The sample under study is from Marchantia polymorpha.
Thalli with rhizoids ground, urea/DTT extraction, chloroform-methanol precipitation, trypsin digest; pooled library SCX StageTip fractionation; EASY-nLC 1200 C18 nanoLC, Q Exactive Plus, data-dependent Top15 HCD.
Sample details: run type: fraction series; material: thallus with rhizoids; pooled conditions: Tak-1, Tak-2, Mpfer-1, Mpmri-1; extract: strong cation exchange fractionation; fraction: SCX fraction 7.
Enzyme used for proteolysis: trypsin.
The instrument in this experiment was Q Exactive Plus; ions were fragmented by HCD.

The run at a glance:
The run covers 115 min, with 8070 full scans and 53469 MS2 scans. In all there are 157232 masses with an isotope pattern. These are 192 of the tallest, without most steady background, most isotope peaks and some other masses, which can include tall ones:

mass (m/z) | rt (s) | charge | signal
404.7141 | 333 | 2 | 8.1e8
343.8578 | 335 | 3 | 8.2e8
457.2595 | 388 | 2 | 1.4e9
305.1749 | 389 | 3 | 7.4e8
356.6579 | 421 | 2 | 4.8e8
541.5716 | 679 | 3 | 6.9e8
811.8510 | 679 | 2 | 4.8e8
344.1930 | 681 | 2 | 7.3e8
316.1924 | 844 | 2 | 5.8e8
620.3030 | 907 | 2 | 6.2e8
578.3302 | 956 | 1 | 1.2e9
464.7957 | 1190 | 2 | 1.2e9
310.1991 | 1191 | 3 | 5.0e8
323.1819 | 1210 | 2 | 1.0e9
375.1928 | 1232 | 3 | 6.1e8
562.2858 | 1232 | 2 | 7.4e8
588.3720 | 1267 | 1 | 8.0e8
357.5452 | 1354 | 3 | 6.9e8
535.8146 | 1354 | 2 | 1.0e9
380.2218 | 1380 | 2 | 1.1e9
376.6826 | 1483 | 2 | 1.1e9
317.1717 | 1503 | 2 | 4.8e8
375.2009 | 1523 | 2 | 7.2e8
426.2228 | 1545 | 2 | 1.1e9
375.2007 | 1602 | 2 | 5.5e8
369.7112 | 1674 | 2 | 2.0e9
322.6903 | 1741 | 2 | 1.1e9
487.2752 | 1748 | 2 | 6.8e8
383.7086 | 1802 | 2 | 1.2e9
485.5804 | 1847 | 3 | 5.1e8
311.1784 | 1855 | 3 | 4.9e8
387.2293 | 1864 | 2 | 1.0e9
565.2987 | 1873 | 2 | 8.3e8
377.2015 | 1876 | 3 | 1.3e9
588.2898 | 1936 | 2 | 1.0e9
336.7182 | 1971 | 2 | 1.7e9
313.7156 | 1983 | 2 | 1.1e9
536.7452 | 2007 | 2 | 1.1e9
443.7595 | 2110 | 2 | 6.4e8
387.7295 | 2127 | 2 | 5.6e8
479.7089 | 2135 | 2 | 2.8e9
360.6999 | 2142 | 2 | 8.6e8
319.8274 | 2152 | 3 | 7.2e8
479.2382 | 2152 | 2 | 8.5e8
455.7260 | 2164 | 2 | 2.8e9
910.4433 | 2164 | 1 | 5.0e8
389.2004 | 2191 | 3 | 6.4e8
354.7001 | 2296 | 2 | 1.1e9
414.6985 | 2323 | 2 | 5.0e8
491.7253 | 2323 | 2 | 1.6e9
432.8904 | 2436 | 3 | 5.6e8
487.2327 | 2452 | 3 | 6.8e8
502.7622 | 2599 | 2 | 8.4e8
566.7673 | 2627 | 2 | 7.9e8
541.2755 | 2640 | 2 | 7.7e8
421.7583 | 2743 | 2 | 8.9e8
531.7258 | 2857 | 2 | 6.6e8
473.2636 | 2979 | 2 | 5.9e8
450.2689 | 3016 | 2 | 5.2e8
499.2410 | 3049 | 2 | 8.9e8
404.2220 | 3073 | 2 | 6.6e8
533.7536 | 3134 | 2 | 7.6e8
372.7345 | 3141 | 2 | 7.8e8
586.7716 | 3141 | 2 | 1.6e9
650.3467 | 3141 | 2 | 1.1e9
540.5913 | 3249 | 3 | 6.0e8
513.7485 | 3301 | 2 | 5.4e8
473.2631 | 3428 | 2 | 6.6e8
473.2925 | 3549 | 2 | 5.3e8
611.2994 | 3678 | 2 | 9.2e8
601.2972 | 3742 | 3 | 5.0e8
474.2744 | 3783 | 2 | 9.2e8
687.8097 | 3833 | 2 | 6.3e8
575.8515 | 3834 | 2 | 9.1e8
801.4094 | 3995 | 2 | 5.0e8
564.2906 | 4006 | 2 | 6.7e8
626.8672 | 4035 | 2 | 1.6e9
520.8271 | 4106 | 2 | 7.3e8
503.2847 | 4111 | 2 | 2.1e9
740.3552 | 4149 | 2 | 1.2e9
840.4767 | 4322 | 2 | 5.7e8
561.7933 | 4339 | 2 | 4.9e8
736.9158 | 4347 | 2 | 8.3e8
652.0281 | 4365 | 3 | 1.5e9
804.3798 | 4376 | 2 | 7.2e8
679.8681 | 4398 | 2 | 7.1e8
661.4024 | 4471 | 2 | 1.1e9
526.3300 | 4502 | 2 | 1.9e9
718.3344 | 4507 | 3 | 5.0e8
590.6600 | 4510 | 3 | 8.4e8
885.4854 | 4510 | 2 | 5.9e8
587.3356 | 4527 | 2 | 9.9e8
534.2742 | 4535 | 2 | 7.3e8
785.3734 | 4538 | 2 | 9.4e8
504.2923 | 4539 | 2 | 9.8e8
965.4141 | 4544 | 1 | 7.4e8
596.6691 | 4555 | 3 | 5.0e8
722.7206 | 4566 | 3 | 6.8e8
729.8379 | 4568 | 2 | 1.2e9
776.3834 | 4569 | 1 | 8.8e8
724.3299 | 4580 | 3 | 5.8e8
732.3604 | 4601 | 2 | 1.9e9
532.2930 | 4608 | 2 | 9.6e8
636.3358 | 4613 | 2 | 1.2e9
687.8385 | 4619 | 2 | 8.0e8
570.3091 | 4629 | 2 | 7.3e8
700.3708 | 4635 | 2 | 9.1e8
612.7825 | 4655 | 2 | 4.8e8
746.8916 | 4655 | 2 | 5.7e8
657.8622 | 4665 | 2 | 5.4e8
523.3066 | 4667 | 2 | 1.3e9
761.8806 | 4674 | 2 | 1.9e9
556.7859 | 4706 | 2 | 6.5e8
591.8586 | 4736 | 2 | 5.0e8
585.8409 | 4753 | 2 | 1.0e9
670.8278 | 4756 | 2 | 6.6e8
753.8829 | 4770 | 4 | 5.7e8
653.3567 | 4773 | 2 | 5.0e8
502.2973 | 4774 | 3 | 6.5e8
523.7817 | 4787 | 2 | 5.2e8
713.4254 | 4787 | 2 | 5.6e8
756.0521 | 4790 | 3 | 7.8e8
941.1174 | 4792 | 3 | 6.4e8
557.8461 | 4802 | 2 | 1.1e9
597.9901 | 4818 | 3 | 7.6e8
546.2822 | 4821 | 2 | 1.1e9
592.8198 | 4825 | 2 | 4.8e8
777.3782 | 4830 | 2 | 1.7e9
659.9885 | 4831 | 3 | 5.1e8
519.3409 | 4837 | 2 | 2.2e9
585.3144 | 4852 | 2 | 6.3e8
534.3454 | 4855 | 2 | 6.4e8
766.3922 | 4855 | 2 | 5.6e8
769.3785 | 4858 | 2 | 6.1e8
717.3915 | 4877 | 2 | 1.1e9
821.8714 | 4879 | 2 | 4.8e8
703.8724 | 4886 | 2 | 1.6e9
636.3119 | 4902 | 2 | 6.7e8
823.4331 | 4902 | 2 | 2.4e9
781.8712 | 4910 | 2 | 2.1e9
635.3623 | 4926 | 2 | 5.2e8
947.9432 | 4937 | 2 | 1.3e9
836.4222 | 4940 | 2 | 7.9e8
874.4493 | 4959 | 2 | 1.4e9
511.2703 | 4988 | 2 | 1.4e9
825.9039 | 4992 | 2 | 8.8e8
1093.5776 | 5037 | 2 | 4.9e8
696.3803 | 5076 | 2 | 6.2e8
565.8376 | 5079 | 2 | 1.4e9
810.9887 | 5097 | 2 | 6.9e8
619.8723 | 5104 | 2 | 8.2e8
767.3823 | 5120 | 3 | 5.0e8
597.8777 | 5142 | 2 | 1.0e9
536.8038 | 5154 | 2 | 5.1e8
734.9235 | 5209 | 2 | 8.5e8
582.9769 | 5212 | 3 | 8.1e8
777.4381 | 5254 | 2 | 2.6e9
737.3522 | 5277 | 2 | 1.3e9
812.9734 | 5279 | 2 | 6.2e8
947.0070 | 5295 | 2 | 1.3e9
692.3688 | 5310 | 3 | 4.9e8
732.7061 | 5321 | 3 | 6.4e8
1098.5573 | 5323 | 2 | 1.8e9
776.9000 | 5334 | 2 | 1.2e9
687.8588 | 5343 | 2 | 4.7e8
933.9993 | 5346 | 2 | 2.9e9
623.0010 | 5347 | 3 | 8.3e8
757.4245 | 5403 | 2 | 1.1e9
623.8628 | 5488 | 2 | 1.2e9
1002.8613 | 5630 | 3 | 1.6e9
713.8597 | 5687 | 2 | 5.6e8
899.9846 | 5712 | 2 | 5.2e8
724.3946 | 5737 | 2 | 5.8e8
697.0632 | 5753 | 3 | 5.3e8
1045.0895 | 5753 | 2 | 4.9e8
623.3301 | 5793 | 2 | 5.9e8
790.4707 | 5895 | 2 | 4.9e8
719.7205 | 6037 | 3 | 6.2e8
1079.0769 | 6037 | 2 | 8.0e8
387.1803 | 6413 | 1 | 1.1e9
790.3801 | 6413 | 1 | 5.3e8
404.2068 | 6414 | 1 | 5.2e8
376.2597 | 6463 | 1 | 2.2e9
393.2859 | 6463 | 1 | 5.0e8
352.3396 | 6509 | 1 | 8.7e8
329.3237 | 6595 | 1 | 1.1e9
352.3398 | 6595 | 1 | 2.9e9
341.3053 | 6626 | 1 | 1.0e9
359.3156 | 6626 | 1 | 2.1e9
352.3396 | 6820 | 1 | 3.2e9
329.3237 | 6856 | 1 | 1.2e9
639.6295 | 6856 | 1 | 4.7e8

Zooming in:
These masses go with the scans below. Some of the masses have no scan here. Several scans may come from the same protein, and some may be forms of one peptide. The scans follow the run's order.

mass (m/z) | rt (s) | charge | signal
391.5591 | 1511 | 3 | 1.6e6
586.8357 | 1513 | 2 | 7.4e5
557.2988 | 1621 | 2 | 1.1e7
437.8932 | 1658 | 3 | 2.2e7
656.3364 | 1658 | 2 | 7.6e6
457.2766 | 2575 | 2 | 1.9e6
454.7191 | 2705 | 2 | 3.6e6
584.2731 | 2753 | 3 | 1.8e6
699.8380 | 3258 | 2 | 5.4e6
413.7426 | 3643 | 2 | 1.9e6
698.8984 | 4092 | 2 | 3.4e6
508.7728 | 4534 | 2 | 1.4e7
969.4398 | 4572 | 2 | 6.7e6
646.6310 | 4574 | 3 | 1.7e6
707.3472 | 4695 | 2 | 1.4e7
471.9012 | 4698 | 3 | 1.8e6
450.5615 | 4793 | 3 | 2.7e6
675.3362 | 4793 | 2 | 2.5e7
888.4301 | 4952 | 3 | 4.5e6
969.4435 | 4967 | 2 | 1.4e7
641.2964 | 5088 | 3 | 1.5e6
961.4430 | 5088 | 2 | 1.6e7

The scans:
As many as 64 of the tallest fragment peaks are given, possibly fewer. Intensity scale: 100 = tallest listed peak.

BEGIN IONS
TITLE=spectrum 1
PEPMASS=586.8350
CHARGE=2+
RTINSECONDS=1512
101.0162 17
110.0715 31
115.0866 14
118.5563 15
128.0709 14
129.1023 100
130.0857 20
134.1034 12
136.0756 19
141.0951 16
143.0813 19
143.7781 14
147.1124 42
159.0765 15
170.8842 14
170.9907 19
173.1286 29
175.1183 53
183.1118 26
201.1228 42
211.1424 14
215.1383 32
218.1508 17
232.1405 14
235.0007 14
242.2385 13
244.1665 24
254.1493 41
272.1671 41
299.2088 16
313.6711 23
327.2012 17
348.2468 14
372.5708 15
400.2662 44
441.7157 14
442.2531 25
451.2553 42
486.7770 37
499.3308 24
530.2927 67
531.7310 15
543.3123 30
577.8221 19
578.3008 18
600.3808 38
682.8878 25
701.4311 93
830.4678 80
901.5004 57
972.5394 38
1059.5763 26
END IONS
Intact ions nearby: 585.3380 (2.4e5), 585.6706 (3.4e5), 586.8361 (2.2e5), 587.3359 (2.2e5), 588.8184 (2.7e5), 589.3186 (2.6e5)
Potential peptides:
1. LSAAETTVKPR: near certain
Source protein: ATP-dependent RNA helicase (Mp_5g03860, A0AAF6BEP4)
Peak identities: 701.4311 y6; 830.4678 y7; 530.2927 y10^2; 901.5004 b9; 175.1183 y1; 400.2662 y3; 451.2553 b9^2; 201.1228 b2; 254.1493 b3-18; 272.1671 y2; 972.5394 y9; 600.3808 y5; 486.7770 y9^2; 173.1286 a2; 1059.5763 y10; 183.1118 b2-18; 442.2531 b9-18^2; 499.3308 y4; 244.1665 a3; 577.8221 precursor-18^2; 143.0813 int. AA; 159.0765 int. SA; 115.0866 int. AA-28

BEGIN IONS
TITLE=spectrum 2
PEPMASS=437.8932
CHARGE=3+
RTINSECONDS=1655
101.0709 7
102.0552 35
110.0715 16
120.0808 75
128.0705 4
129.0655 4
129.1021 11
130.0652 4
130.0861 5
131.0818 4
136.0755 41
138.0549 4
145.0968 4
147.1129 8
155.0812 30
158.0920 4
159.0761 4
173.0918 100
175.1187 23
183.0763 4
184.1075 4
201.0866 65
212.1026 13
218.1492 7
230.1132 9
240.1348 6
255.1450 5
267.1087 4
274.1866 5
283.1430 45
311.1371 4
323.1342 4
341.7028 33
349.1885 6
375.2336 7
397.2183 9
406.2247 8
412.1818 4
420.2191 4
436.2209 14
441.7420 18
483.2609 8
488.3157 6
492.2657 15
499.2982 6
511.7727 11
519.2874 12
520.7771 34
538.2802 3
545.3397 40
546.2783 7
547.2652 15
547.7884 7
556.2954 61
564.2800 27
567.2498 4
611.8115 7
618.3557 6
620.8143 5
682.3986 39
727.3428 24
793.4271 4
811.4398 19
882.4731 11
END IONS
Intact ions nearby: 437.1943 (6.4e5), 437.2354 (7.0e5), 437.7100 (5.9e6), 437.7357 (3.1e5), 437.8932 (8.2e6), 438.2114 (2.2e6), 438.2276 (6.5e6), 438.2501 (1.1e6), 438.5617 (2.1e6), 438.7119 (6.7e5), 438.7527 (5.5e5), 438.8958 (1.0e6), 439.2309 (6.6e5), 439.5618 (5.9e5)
Potential peptides:
1. AEAGTAEHGLTVR: near certain
Source protein: Ubiquitin-like domain-containing protein (Mp_7g19730, A0AAF6C1J3)
Peak identities: 173.0918 a2; 201.0866 b2; 556.2954 y11^2; 545.3397 y5; 682.3986 y6; 102.0552 imm. E; 520.7771 y10^2; 341.7028 y6^2; 175.1187 y1; 811.4398 y7; 441.7420 y8^2; 110.0715 imm. H; 492.2657 y9^2; 212.1026 int. AGT-18; 882.4731 y8; 511.7727 y10-18^2; 397.2183 y7-18^2; 230.1132 int. AGT; 406.2247 y7^2; 483.2609 y9-18^2; 611.8115 y12-18^2; 375.2336 y3; 101.0709 int. AG-28; 488.3157 y4; 620.8143 y12^2; 274.1866 y2; 183.0763 b2-18; 131.0818 int. GT-28; 158.0920 y1-17; 129.0655 int. AG; 311.1371 b4-18; 267.1087 int. EH; 793.4271 y7-18; 159.0761 int. GT; 412.1818 b5-18

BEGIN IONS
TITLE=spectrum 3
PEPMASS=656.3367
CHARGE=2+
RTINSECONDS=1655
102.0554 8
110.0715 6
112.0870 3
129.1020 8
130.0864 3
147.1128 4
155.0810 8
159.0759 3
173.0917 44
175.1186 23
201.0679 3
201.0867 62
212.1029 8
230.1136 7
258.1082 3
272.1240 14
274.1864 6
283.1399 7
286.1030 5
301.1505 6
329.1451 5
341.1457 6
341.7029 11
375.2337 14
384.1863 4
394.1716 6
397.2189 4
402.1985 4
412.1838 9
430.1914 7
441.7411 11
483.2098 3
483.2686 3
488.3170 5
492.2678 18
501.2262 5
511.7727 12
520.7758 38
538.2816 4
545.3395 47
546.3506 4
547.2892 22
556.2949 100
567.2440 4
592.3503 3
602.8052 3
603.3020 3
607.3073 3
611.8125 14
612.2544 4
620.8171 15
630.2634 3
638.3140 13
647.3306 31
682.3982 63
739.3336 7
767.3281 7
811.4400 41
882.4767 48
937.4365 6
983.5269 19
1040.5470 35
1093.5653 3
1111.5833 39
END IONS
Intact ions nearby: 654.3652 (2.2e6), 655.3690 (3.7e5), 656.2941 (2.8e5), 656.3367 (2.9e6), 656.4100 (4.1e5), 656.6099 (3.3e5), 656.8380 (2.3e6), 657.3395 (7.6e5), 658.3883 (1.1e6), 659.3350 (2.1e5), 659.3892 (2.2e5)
Same neutral mass as scan 2, in a different charge state and at about the same time. Shared peaks include that scan's y6^2, y7, y8, y8^2, y9^2, y10^2, y11^2 and y12^2.
Potential peptides:
1. AEAGTAEHGLTVR: near certain
Source protein: Ubiquitin-like domain-containing protein (Mp_7g19730, A0AAF6C1J3)
Peak identities: 556.2949 y11^2; 682.3982 y6; 201.0867 b2; 882.4767 y8; 545.3395 y5; 173.0917 a2; 811.4400 y7; 1111.5833 y11; 520.7758 y10^2; 1040.5470 y10; 647.3306 precursor-18^2; 175.1186 y1; 547.2892 y11-18^2; 983.5269 y9; 492.2678 y9^2; 620.8171 y12^2; 375.2337 y3; 272.1240 b3; 611.8125 y12-18^2; 511.7727 y10-18^2; 441.7411 y8^2; 341.7029 y6^2; 412.1838 b5-18; 212.1029 int. AGT-18; 102.0554 imm. E; 230.1136 int. AGT; 767.3281 b8; 739.3336 a8; 430.1914 b5; 274.1864 y2; 110.0715 imm. H; 301.1505 a4; 937.4365 b10; 329.1451 b4; 488.3170 y4; 501.2262 b6; 397.2189 y7-18^2; 402.1985 a5; 1093.5653 y11-18; 112.0870 imm. R-17; 159.0759 int. GT; 258.1082 int. EAG

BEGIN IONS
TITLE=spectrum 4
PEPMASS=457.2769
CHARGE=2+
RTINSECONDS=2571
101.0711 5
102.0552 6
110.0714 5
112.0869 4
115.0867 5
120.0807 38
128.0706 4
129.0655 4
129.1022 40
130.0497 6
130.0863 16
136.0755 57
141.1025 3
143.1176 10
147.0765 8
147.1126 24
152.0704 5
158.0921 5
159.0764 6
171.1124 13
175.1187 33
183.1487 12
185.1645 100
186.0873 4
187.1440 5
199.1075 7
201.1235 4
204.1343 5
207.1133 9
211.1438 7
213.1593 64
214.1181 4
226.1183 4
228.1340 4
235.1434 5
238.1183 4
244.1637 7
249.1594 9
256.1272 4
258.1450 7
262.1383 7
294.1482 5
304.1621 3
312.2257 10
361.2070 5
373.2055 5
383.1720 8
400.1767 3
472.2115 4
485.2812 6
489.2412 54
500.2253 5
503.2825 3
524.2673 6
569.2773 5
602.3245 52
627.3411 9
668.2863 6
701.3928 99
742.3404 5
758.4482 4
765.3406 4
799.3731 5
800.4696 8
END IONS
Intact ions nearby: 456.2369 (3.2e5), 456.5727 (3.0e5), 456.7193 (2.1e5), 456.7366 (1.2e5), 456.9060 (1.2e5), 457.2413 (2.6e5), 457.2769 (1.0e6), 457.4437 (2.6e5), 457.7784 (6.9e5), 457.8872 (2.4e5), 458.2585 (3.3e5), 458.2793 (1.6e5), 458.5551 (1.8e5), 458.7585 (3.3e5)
Potential peptides:
1. LVVIGQER: near certain
Source protein: ATP-dependent RNA helicase (Mp_5g03860, A0AAF6BEP4)
Peak identities: 185.1645 a2; 701.3928 y6; 213.1593 b2; 489.2412 y4; 602.3245 y5; 175.1187 y1; 171.1124 int. IG; 143.1176 int. IG-28; 312.2257 b3; 102.0552 imm. E; 158.0921 y1-17; 101.0711 imm. Q; 112.0869 imm. R-17; 472.2115 y4-17; 186.0873 int. GQ; 304.1621 y2

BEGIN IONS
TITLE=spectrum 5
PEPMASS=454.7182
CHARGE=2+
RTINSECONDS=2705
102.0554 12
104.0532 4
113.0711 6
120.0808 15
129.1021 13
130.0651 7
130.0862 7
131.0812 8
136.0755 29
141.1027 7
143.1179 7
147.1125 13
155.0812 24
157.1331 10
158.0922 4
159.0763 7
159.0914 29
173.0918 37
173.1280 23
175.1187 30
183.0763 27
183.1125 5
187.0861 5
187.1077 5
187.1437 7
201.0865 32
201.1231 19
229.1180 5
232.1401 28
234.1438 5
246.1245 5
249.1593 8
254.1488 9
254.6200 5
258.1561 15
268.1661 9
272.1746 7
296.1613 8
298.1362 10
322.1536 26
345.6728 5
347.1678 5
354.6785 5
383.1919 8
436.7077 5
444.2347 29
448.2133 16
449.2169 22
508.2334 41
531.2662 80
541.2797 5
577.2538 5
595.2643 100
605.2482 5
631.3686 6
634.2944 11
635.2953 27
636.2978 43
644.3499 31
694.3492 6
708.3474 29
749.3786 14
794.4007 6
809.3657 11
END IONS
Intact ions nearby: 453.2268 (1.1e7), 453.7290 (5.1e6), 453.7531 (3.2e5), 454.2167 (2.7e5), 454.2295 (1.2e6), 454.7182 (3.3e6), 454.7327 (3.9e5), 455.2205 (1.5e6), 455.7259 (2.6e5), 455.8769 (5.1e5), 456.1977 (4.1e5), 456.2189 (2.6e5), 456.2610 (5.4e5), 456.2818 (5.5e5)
Potential peptides:
1. EALSWM[Oxidation]R: near certain
Source protein: Uncharacterized protein (Mp_3g24880, A0AAF6B4H5)
Peak identities: 595.2643 y4; 531.2662 y4-64; 508.2334 y3; 173.0918 a2; 201.0865 b2; 644.3499 y5-64; 175.1187 y1; 708.3474 y5; 159.0914 imm. W; 444.2347 y3-64; 183.0763 b2-18; 322.1536 y2; 258.1561 y2-64; 102.0554 a1; 298.1362 y4^2; 296.1613 b3-18; 383.1919 b4-18; 354.6785 y5^2; 577.2538 y4-18; 345.6728 y5-18^2; 104.0532 imm. M; 158.0922 y1-17

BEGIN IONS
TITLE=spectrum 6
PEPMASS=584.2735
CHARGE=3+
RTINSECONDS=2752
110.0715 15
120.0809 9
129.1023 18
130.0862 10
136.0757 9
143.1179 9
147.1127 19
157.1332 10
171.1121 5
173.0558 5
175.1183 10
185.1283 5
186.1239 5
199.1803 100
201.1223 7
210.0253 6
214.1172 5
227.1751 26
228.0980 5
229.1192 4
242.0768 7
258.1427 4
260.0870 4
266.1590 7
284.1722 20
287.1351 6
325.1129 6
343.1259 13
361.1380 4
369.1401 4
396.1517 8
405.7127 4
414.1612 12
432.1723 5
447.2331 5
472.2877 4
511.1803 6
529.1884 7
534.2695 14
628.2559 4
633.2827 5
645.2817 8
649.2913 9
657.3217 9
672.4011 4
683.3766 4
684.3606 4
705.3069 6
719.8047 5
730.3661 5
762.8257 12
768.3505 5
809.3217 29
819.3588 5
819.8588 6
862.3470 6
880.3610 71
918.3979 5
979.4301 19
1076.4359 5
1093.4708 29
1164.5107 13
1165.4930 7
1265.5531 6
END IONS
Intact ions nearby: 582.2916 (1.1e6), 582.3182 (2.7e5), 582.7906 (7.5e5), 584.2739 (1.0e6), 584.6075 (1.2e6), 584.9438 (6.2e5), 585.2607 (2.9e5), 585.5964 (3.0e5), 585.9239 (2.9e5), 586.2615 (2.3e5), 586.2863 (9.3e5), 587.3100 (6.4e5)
Potential peptides:
1. ILDGSTANVAC[Carbamidomethyl]DSYHK: near certain
Source protein: Beta-glucosidase (AXG93_3102s1620, A0A176WAD0)
Peak identities: 199.1803 a2; 880.3610 y7; 809.3217 y6; 1093.4708 y9; 227.1751 b2; 284.1722 y2; 147.1127 y1; 979.4301 y8; 129.1023 y1-18; 110.0715 imm. H; 534.2695 y4; 1164.5107 y10; 762.8257 y14^2; 130.0862 y1-17; 136.0757 imm. Y; 143.1179 int. VA-28; 649.2913 y5; 266.1590 y2-18; 242.0768 int. DGS-18; 201.1223 int. LD-28; 705.3069 y13^2; 287.1351 int. TAN; 862.3470 y7-18; 1265.5531 y11; 819.8588 y15^2+i; 447.2331 y3; 171.1121 int. VA; 1076.4359 y9-17; 186.1239 int. NV-28; 633.2827 y11^2; 173.0558 int. DG; 214.1172 int. NV; 819.3588 y15^2; 432.1723 y7-17^2; 229.1192 int. LD; 361.1380 int. DGST; 260.0870 int. DGS

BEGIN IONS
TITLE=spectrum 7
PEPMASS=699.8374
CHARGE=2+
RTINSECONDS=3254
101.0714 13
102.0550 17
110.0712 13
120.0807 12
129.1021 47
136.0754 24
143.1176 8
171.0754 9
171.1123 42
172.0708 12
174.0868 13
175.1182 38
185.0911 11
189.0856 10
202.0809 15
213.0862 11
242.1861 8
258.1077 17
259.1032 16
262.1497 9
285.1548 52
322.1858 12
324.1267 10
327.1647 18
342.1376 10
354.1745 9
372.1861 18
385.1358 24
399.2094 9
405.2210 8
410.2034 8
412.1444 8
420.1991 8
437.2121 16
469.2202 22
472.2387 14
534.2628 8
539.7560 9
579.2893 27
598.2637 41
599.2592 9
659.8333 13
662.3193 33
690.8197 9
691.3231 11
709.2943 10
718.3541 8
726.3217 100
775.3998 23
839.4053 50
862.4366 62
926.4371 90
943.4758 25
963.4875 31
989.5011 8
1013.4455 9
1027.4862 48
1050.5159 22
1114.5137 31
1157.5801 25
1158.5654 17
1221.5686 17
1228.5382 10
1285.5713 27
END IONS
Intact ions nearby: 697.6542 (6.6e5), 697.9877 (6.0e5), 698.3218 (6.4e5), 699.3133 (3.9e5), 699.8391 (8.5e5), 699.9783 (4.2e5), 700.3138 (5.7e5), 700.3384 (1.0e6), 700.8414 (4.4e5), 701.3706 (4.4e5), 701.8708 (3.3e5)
Potential peptides:
1. IGNSTSIQEM[Oxidation]FR: near certain
Source protein: Tubulin beta chain (AXG93_4022s1140, A0A176W0X4)
Peak identities: 726.3217 y5; 926.4371 y7; 862.4366 y7-64; 285.1548 b3; 839.4053 y6; 1027.4862 y8; 171.1123 b2; 598.2637 y4; 175.1182 y1; 662.3193 y5-64; 1114.5137 y9; 963.4875 y8-64; 1285.5713 y11; 1050.5159 y9-64; 469.2202 y3; 372.1861 b4; 102.0550 imm. E; 258.1077 int. QE; 259.1032 int. GNS; 202.0809 int. NS; 174.0868 int. NS-28; 101.0714 imm. Q; 172.0708 int. GN; 120.0807 imm. F; 322.1858 y2; 691.3231 precursor-17^2; 709.2943 y5-17; 189.0856 int. ST; 354.1745 b4-18; 171.0754 int. ST-18; 405.2210 y3-64; 143.1176 a2; 534.2628 y4-64

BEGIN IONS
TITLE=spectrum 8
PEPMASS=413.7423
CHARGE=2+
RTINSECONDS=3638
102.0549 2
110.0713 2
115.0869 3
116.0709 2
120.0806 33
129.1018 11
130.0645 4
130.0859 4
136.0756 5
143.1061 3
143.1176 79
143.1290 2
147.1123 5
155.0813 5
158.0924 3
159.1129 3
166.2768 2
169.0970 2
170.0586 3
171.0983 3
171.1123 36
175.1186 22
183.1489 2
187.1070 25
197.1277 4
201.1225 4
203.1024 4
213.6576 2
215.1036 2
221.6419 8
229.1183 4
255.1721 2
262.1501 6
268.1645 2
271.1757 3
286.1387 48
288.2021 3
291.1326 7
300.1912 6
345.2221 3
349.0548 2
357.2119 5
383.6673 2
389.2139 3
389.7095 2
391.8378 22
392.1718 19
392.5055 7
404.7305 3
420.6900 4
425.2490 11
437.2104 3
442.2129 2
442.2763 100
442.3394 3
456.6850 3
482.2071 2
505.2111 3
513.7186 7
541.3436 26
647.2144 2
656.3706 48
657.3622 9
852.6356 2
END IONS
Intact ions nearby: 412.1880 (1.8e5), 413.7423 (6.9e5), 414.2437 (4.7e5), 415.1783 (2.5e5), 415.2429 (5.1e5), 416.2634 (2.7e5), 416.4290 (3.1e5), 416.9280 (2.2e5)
Potential peptides:
1. GLDVPGIR: near certain
Source protein: ATP-dependent RNA helicase (Mp_5g03860, A0AAF6BEP4)
Peak identities: 442.2763 y4; 143.1176 a2; 286.1387 b3; 656.3706 y6; 171.1123 b2; 541.3436 y5; 187.1070 int. DV-28; 175.1186 y1; 425.2490 y4-17; 221.6419 y4^2; 155.0813 int. PG; 201.1225 int. LD-28; 229.1183 int. LD; 197.1277 int. VP; 288.2021 y2; 271.1757 y5^2; 158.0924 y1-17; 345.2221 y3; 215.1036 int. DV; 268.1645 int. PGI

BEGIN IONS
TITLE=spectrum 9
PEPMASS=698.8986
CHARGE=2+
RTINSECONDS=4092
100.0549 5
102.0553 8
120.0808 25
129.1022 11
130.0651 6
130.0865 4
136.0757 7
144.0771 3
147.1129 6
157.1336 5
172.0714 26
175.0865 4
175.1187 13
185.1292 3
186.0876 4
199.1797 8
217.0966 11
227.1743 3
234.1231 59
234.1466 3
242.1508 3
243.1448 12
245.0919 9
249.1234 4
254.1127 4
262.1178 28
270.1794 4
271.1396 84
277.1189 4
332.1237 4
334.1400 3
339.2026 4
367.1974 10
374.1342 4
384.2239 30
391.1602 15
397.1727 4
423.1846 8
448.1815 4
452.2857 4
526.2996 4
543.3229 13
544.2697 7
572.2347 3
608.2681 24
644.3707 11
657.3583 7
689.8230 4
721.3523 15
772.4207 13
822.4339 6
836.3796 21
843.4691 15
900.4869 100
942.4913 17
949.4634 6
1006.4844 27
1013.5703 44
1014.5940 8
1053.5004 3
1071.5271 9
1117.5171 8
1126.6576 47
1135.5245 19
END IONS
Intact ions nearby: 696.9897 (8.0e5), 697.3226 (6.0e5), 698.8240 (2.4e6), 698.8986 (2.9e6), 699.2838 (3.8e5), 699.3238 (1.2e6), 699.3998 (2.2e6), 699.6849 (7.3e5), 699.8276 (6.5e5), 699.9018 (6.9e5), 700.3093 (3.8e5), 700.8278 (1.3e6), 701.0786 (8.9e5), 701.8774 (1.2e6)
Potential peptides:
1. NGVLIGAQTPTGLR: near certain
Source protein: Beta-glucosidase (AXG93_3102s1620, A0A176WAD0)
Peak identities: 900.4869 y9; 271.1396 b3; 1126.6576 y11; 1013.5703 y10; 384.2239 b4; 172.0714 b2; 843.4691 y8; 543.3229 y5; 175.1187 y1; 243.1448 a3; 644.3707 y6; 367.1974 b4-17; 199.1797 int. LI-28; 526.2996 y5-17; 254.1127 b3-17; 270.1794 int. GVL; 227.1743 int. LI; 144.0771 a2; 242.1508 int. IGA
Probable co-eluting peptide: NFEGLDLGQM[Oxidation]EK, charge 2, m/z 698.82; its peaks: 147.1129 y1; 262.1178 b2; 391.1602 b3; 448.1815 b4; 608.2681 y5; 721.3523 y6; 836.3796 y7; 949.4634 y8; 1006.4844 y9; 1135.5245 y10

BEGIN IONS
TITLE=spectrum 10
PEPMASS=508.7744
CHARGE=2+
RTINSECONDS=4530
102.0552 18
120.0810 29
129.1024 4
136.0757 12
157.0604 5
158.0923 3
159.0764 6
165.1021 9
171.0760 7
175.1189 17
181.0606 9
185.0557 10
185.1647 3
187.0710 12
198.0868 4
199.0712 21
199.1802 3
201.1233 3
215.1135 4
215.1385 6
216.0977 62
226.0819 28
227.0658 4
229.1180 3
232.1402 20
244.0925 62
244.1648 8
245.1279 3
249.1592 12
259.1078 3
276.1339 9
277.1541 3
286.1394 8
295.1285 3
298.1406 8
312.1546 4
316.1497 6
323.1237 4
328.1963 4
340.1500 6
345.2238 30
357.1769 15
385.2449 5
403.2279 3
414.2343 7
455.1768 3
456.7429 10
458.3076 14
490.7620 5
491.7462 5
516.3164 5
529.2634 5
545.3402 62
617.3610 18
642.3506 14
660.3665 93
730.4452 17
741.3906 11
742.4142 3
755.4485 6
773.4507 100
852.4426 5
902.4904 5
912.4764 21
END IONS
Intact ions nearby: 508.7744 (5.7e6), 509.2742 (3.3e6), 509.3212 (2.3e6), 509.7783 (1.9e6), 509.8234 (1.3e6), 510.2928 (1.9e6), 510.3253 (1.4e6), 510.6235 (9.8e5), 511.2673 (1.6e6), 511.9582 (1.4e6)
Potential peptides:
1. NELDSILGR: near certain
Source protein: trans-cinnamate 4-monooxygenase (AXG93_4278s1090, A0A176W1Z6)
Peak identities: 773.4507 y7; 660.3665 y6; 216.0977 a2; 545.3402 y5; 244.0925 b2; 345.2238 y3; 226.0819 b2-18; 232.1402 y2; 102.0552 imm. E; 175.1189 y1; 357.1769 b3; 642.3506 y6-18; 458.3076 y4; 298.1406 int. LDS-18; 316.1497 int. LDS; 340.1500 b3-17; 902.4904 y8; 328.1963 y3-17; 215.1135 y2-17; 227.0658 b2-17; 201.1233 int. SI; 229.1180 int. LD; 158.0923 y1-17; 455.1768 b4-17

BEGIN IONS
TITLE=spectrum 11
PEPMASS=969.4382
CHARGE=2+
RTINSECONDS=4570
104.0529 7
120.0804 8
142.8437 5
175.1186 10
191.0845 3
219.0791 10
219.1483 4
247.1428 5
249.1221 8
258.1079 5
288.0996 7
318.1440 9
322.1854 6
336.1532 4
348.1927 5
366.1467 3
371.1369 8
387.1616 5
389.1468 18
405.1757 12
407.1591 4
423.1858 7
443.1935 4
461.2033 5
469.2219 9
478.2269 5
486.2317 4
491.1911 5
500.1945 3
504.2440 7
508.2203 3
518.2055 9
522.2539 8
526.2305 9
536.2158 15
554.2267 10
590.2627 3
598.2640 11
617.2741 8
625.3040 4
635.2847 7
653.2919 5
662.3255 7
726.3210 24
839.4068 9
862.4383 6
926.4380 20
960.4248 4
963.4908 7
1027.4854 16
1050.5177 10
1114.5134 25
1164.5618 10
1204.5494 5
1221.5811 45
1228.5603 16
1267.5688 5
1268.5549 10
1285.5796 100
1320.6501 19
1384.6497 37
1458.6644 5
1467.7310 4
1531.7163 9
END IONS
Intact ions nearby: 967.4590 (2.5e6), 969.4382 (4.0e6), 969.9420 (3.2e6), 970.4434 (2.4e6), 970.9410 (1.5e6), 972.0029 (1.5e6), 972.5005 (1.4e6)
Potential peptides:
1. MSSTFVGNSTSIQEM[Oxidation]FR: near certain
Source protein: a variant or close relative of Tubulin beta chain (AXG93_4022s1140, A0A176W0X4)
Peak identities: 1285.5796 y11; 1221.5811 y11-64; 1384.6497 y12; 1114.5134 y9; 726.3210 y5; 926.4380 y7; 1320.6501 y12-64; 389.1468 b4-18; 1228.5603 y10; 1027.4854 y8; 536.2158 b5-18; 598.2640 y4; 1164.5618 y10-64; 175.1186 y1; 1050.5177 y9-64; 1268.5549 y11-17; 554.2267 b5; 219.0791 b2; 469.2219 y3; 1531.7163 y13; 526.2305 a5; 318.1440 int. STF-18; 839.4068 y6; 249.1221 int. TF; 120.0804 imm. F; 104.0529 imm. M; 635.2847 b6-18; 963.4908 y8-64; 288.0996 b3-18; 662.3255 y5-64; 423.1858 int. SSTF; 862.4383 y7-64; 322.1854 y2; 247.1428 int. FV; 348.1927 int. TFV; 258.1079 int. QE; 653.2919 b6; 1267.5688 y11-18; 219.1483 int. FV-28; 336.1532 int. STF; 625.3040 a6; 960.4248 precursor-18^2; 407.1591 b4; 191.0845 a2

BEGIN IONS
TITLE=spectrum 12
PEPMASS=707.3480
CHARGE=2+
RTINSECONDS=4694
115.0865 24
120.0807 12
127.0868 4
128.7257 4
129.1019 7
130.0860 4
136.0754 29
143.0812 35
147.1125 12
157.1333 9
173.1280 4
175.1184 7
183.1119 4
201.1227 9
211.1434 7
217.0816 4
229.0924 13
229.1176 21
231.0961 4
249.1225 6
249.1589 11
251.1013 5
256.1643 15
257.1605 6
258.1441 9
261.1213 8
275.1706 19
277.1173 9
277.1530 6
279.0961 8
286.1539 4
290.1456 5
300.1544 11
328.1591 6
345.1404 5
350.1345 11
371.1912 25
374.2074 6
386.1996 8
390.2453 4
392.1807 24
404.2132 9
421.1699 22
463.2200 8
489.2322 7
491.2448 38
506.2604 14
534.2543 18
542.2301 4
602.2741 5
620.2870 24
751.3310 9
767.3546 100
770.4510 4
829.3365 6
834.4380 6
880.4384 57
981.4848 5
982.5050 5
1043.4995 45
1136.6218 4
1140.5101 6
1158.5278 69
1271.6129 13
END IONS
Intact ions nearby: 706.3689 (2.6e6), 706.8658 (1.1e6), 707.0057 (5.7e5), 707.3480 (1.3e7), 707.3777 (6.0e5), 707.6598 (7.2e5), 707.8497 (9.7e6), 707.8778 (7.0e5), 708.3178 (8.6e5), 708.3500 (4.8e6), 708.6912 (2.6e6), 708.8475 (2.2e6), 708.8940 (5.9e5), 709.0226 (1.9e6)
Potential peptides:
1. AAIDYIFESEQK: near certain
Source protein: trans-cinnamate 4-monooxygenase (AXG93_4278s1090, A0A176W1Z6)
Peak identities: 767.3546 y6; 1158.5278 y9; 880.4384 y7; 1043.4995 y8; 491.2448 y4; 143.0812 b2; 136.0754 imm. Y; 371.1912 b4; 392.1807 int. IDY; 620.2870 y5; 115.0865 a2; 229.1176 int. ID; 275.1706 y2; 534.2543 b5; 256.1643 b3; 506.2604 a5; 1271.6129 y10; 147.1125 y1; 120.0807 imm. F; 300.1544 int. AID; 249.1589 int. YI-28; 277.1173 int. FE; 404.2132 y3; 201.1227 int. ID-28; 258.1441 y2-17; 463.2200 int. AIDY; 279.0961 int. DY; 386.1996 y3-18; 129.1019 y1-18; 277.1530 int. YI; 257.1605 y2-18; 249.1225 int. FE-28; 1140.5101 y9-18; 345.1404 int. SEQ; 251.1013 int. DY-28; 602.2741 y5-18; 130.0860 y1-17; 217.0816 int. ES

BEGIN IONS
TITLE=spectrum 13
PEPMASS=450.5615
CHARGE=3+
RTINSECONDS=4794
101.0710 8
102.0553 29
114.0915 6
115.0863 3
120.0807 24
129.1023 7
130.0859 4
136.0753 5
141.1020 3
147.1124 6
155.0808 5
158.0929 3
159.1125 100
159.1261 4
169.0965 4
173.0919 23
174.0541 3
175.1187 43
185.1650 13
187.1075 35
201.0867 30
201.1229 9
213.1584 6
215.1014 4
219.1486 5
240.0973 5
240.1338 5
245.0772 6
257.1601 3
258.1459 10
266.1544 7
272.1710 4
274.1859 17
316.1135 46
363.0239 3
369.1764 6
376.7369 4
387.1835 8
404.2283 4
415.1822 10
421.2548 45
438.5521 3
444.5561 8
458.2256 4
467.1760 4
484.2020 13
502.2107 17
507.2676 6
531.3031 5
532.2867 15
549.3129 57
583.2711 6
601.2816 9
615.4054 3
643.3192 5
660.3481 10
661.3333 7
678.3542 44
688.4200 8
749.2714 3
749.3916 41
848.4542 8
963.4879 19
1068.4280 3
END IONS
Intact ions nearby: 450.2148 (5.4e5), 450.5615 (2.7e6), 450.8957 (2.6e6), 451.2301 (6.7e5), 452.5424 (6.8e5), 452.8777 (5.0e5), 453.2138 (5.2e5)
Potential peptides:
1. SVAEDVAEQFVR: near certain
Source protein: Ubiquitin-like domain-containing protein (Mp_7g19730, A0AAF6C1J3)
Peak identities: 159.1125 a2; 549.3129 y4; 316.1135 int. AED; 421.2548 y3; 678.3542 y5; 175.1187 y1; 749.3916 y6; 187.1075 b2; 201.0867 int. AE; 102.0553 imm. E; 120.0807 imm. F; 173.0919 int. AE-28; 963.4879 y8; 502.2107 b5; 274.1859 y2; 532.2867 y4-17; 484.2020 b5-18; 258.1459 b3; 660.3481 y5-18; 415.1822 int. VAED; 601.2816 b6; 387.1835 b4; 101.0710 imm. Q; 444.5561 precursor-18^3; 848.4542 y7; 661.3333 y5-17; 369.1764 b4-18; 583.2711 b6-18; 245.0772 int. ED; 240.1338 b3-18; 531.3031 y4-18; 169.0965 b2-18; 404.2283 y3-17; 215.1014 int. DV; 257.1601 y2-17; 158.0929 y1-17

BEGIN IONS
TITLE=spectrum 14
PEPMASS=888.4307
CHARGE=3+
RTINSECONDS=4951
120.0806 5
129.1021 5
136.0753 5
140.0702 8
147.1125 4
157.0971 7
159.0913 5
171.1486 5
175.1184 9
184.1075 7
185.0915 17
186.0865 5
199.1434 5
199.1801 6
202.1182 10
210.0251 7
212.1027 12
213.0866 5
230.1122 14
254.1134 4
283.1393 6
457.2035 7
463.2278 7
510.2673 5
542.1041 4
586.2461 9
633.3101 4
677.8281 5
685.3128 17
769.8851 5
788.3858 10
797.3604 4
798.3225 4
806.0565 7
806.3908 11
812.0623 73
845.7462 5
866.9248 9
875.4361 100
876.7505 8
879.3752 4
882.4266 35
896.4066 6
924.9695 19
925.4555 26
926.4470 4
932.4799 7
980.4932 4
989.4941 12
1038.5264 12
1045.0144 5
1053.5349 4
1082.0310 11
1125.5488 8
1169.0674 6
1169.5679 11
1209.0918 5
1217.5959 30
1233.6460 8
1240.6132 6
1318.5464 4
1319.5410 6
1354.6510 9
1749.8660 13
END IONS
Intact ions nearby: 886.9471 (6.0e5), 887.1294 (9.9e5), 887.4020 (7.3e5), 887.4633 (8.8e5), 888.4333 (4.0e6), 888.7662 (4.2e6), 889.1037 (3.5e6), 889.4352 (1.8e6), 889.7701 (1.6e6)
Potential peptides:
1. QTPSSGQEVPNALNAMLHNEEVAAR: near certain
Source protein: Ubiquitin-like domain-containing protein (Mp_7g19730, A0AAF6C1J3)
Peak identities: 875.4361 y16^2; 812.0623 y23^3; 882.4266 precursor-18^3; 1217.5959 y23^2; 925.4555 y8; 924.9695 y17^2; 185.0915 int. PS; 230.1122 b2; 1749.8660 y16; 212.1027 b2-18; 989.4941 y18^2; 1038.5264 y9; 1082.0310 y20^2; 1169.5679 y10; 202.1182 a2; 788.3858 y7; 175.1184 y1; 586.2461 int. PSSGQE; 1354.6510 y12; 866.9248 y16-17^2; 1125.5488 y21^2; 463.2278 y8^2; 457.2035 int. PSSGQ; 157.0971 int. PS-28; 896.4066 b9-18; 1240.6132 y11; 1169.0674 y22^2; 283.1393 int. PNA; 213.0866 b2-17; 845.7462 y24^3; 1209.0918 y23-17^2; 1045.0144 y19-17^2; 186.0865 int. GQ; 677.8281 y12^2; 510.2673 int. PNALN; 769.8851 y14^2; 798.3225 b8-17; 1053.5349 y19^2; 980.4932 y18-18^2

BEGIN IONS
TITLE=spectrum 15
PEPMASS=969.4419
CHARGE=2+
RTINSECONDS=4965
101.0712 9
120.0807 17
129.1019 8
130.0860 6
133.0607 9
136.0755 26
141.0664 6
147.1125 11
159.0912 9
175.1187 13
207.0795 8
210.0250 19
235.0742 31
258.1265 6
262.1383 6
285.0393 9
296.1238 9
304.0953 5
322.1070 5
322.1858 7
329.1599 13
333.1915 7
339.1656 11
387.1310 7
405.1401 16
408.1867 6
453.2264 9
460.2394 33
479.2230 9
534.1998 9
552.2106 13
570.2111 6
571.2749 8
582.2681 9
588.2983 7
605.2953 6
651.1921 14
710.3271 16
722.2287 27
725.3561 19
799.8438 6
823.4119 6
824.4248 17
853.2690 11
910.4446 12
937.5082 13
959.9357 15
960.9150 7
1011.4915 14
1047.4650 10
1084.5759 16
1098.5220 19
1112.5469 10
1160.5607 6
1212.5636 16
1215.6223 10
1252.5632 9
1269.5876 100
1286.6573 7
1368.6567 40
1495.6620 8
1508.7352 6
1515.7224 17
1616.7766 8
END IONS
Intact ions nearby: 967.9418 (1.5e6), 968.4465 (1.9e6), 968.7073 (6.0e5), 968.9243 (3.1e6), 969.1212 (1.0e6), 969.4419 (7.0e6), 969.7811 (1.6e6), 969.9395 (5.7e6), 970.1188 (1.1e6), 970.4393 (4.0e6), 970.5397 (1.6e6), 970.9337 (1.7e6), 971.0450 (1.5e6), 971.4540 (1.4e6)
Potential peptides:
1. M[Oxidation]SSTFVGNSTSIQEMFR: near certain
Source protein: a variant or close relative of Tubulin beta chain (AXG93_4022s1140, A0A176W0X4)
Peak identities: 1269.5876 y11; 1368.6567 y12; 235.0742 b2; 1098.5220 y9; 1515.7224 y13; 120.0807 imm. F; 405.1401 b4-18; 710.3271 y5; 1212.5636 y10; 1011.4915 y8; 175.1187 y1; 552.2106 b5-18; 910.4446 y7; 1252.5632 y11-17; 582.2681 y4; 101.0712 imm. Q; 453.2264 y3; 1616.7766 y14; 207.0795 a2; 322.1858 y2; 823.4119 y6; 605.2953 b6-64; 304.0953 b3-18; 322.1070 b3

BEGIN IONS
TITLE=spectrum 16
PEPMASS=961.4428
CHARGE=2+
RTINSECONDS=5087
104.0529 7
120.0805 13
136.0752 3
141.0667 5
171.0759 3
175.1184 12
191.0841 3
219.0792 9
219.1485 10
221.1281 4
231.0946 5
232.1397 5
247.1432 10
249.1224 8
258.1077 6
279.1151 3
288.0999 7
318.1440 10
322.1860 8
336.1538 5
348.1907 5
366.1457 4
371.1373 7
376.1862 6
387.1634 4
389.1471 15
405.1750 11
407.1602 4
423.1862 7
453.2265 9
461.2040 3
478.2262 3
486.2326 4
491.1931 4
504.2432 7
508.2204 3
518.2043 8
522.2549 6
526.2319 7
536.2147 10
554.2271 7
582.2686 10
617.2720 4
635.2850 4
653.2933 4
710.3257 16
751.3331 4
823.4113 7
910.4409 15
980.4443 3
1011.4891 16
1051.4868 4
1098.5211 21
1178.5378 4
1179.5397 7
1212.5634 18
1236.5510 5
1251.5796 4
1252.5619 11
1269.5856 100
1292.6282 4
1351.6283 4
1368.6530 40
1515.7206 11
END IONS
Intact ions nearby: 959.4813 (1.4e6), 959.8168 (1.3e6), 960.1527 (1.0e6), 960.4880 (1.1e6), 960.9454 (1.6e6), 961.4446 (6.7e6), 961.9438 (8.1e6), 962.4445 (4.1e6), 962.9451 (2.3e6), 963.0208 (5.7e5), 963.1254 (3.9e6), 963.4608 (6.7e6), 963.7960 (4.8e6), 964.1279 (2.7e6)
Compared with scan 11, this peptide measures about 15.99 Da lighter. Shared peaks include that scan's b2, b4, b5, b6, y1 and y2. Moved by the same mass: scan 11's y3 to 453.2265, y4 to 582.2686, y6 to 823.4113, y7 to 910.4409, y8 to 1011.4891.
Potential peptides:
1. MSSTFVGNSTSIQEMFR: near certain
Source protein: a variant or close relative of Tubulin beta chain (AXG93_4022s1140, A0A176W0X4)
Peak identities: 1269.5856 y11; 1368.6530 y12; 1098.5211 y9; 1212.5634 b12; 1011.4891 y8; 389.1471 b4-18; 910.4409 y7; 120.0805 imm. F; 175.1184 y1; 1515.7206 y13; 1252.5619 y11-17; 247.1432 int. FV; 219.1485 int. FV-28; 318.1440 int. STF-18; 536.2147 b5-18; 582.2686 y4; 453.2265 y3; 219.0792 b2; 322.1860 y2; 249.1224 int. TF; 526.2319 a5; 423.1862 int. SSTF; 554.2271 b5; 104.0529 imm. M; 288.0999 b3-18; 823.4113 y6; 258.1077 int. QE; 336.1538 int. STF; 348.1907 int. TFV; 1351.6283 y12-17; 635.2850 b6-18; 407.1602 b4; 221.1281 int. TF-28; 1251.5796 y11-18; 653.2933 b6; 191.0841 a2; 279.1151 int. MF

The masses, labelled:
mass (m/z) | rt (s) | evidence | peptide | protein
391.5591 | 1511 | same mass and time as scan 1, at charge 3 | LSAAETTVKPR | ATP-dependent RNA helicase (A0AAF6BEP4)
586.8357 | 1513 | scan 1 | LSAAETTVKPR | ATP-dependent RNA helicase (A0AAF6BEP4)
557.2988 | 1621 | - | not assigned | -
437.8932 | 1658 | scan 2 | AEAGTAEHGLTVR | Ubiquitin-like domain-containing protein (A0AAF6C1J3)
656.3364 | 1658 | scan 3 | AEAGTAEHGLTVR | Ubiquitin-like domain-containing protein (A0AAF6C1J3)
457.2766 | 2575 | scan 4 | LVVIGQER | ATP-dependent RNA helicase (A0AAF6BEP4)
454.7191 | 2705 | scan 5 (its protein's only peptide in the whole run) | EALSWM[Oxidation]R | Uncharacterized protein (A0AAF6B4H5) (rests on one peptide)
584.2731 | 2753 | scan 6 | ILDGSTANVAC[Carbamidomethyl]DSYHK | Beta-glucosidase (A0A176WAD0)
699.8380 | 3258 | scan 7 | IGNSTSIQEM[Oxidation]FR | Tubulin beta chain (A0A176W0X4)
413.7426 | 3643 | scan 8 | GLDVPGIR | ATP-dependent RNA helicase (A0AAF6BEP4)
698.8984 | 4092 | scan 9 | NGVLIGAQTPTGLR | Beta-glucosidase (A0A176WAD0)
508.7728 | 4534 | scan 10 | NELDSILGR | trans-cinnamate 4-monooxygenase (A0A176W1Z6)
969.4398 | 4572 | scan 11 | MSSTFVGNSTSIQEM[Oxidation]FR | a variant or close relative of Tubulin beta chain (A0A176W0X4)
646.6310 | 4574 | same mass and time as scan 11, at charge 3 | MSSTFVGNSTSIQEM[Oxidation]FR | a variant or close relative of Tubulin beta chain (A0A176W0X4)
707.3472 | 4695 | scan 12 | AAIDYIFESEQK | trans-cinnamate 4-monooxygenase (A0A176W1Z6)
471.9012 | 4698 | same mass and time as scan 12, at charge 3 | AAIDYIFESEQK | trans-cinnamate 4-monooxygenase (A0A176W1Z6)
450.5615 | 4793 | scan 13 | SVAEDVAEQFVR | Ubiquitin-like domain-containing protein (A0AAF6C1J3)
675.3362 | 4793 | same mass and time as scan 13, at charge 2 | SVAEDVAEQFVR | Ubiquitin-like domain-containing protein (A0AAF6C1J3)
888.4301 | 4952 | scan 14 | QTPSSGQEVPNALNAMLHNEEVAAR | Ubiquitin-like domain-containing protein (A0AAF6C1J3)
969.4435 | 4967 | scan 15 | M[Oxidation]SSTFVGNSTSIQEMFR | a variant or close relative of Tubulin beta chain (A0A176W0X4)
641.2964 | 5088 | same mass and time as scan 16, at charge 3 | MSSTFVGNSTSIQEMFR | a variant or close relative of Tubulin beta chain (A0A176W0X4)
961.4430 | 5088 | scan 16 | MSSTFVGNSTSIQEMFR | a variant or close relative of Tubulin beta chain (A0A176W0X4)

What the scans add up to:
- Scans 1, 4 and 8: 3 peptides of ATP-dependent RNA helicase (Mp_5g03860, A0AAF6BEP4). These scans cover residues 671-678, 873-880 and 889-899 of its 908 residues.
- Scans 2, 3, 13 and 14: 3 peptides of Ubiquitin-like domain-containing protein (Mp_7g19730, A0AAF6C1J3). These scans cover residues 552-564, 1141-1165 and 1246-1257 of its 1326 residues.
- Scans 6 and 9: 2 peptides of Beta-glucosidase (AXG93_3102s1620, A0A176WAD0). These scans cover residues 78-93 and 364-377 of its 496 residues.
- Scans 7, 11, 15 and 16: 2 peptides of Tubulin beta chain (AXG93_4022s1140, A0A176W0X4) or of its close relatives.
- Scans 10 and 12: 2 peptides of trans-cinnamate 4-monooxygenase (AXG93_4278s1090, A0A176W1Z6). These scans cover residues 459-470 and 516-524 of its 685 residues.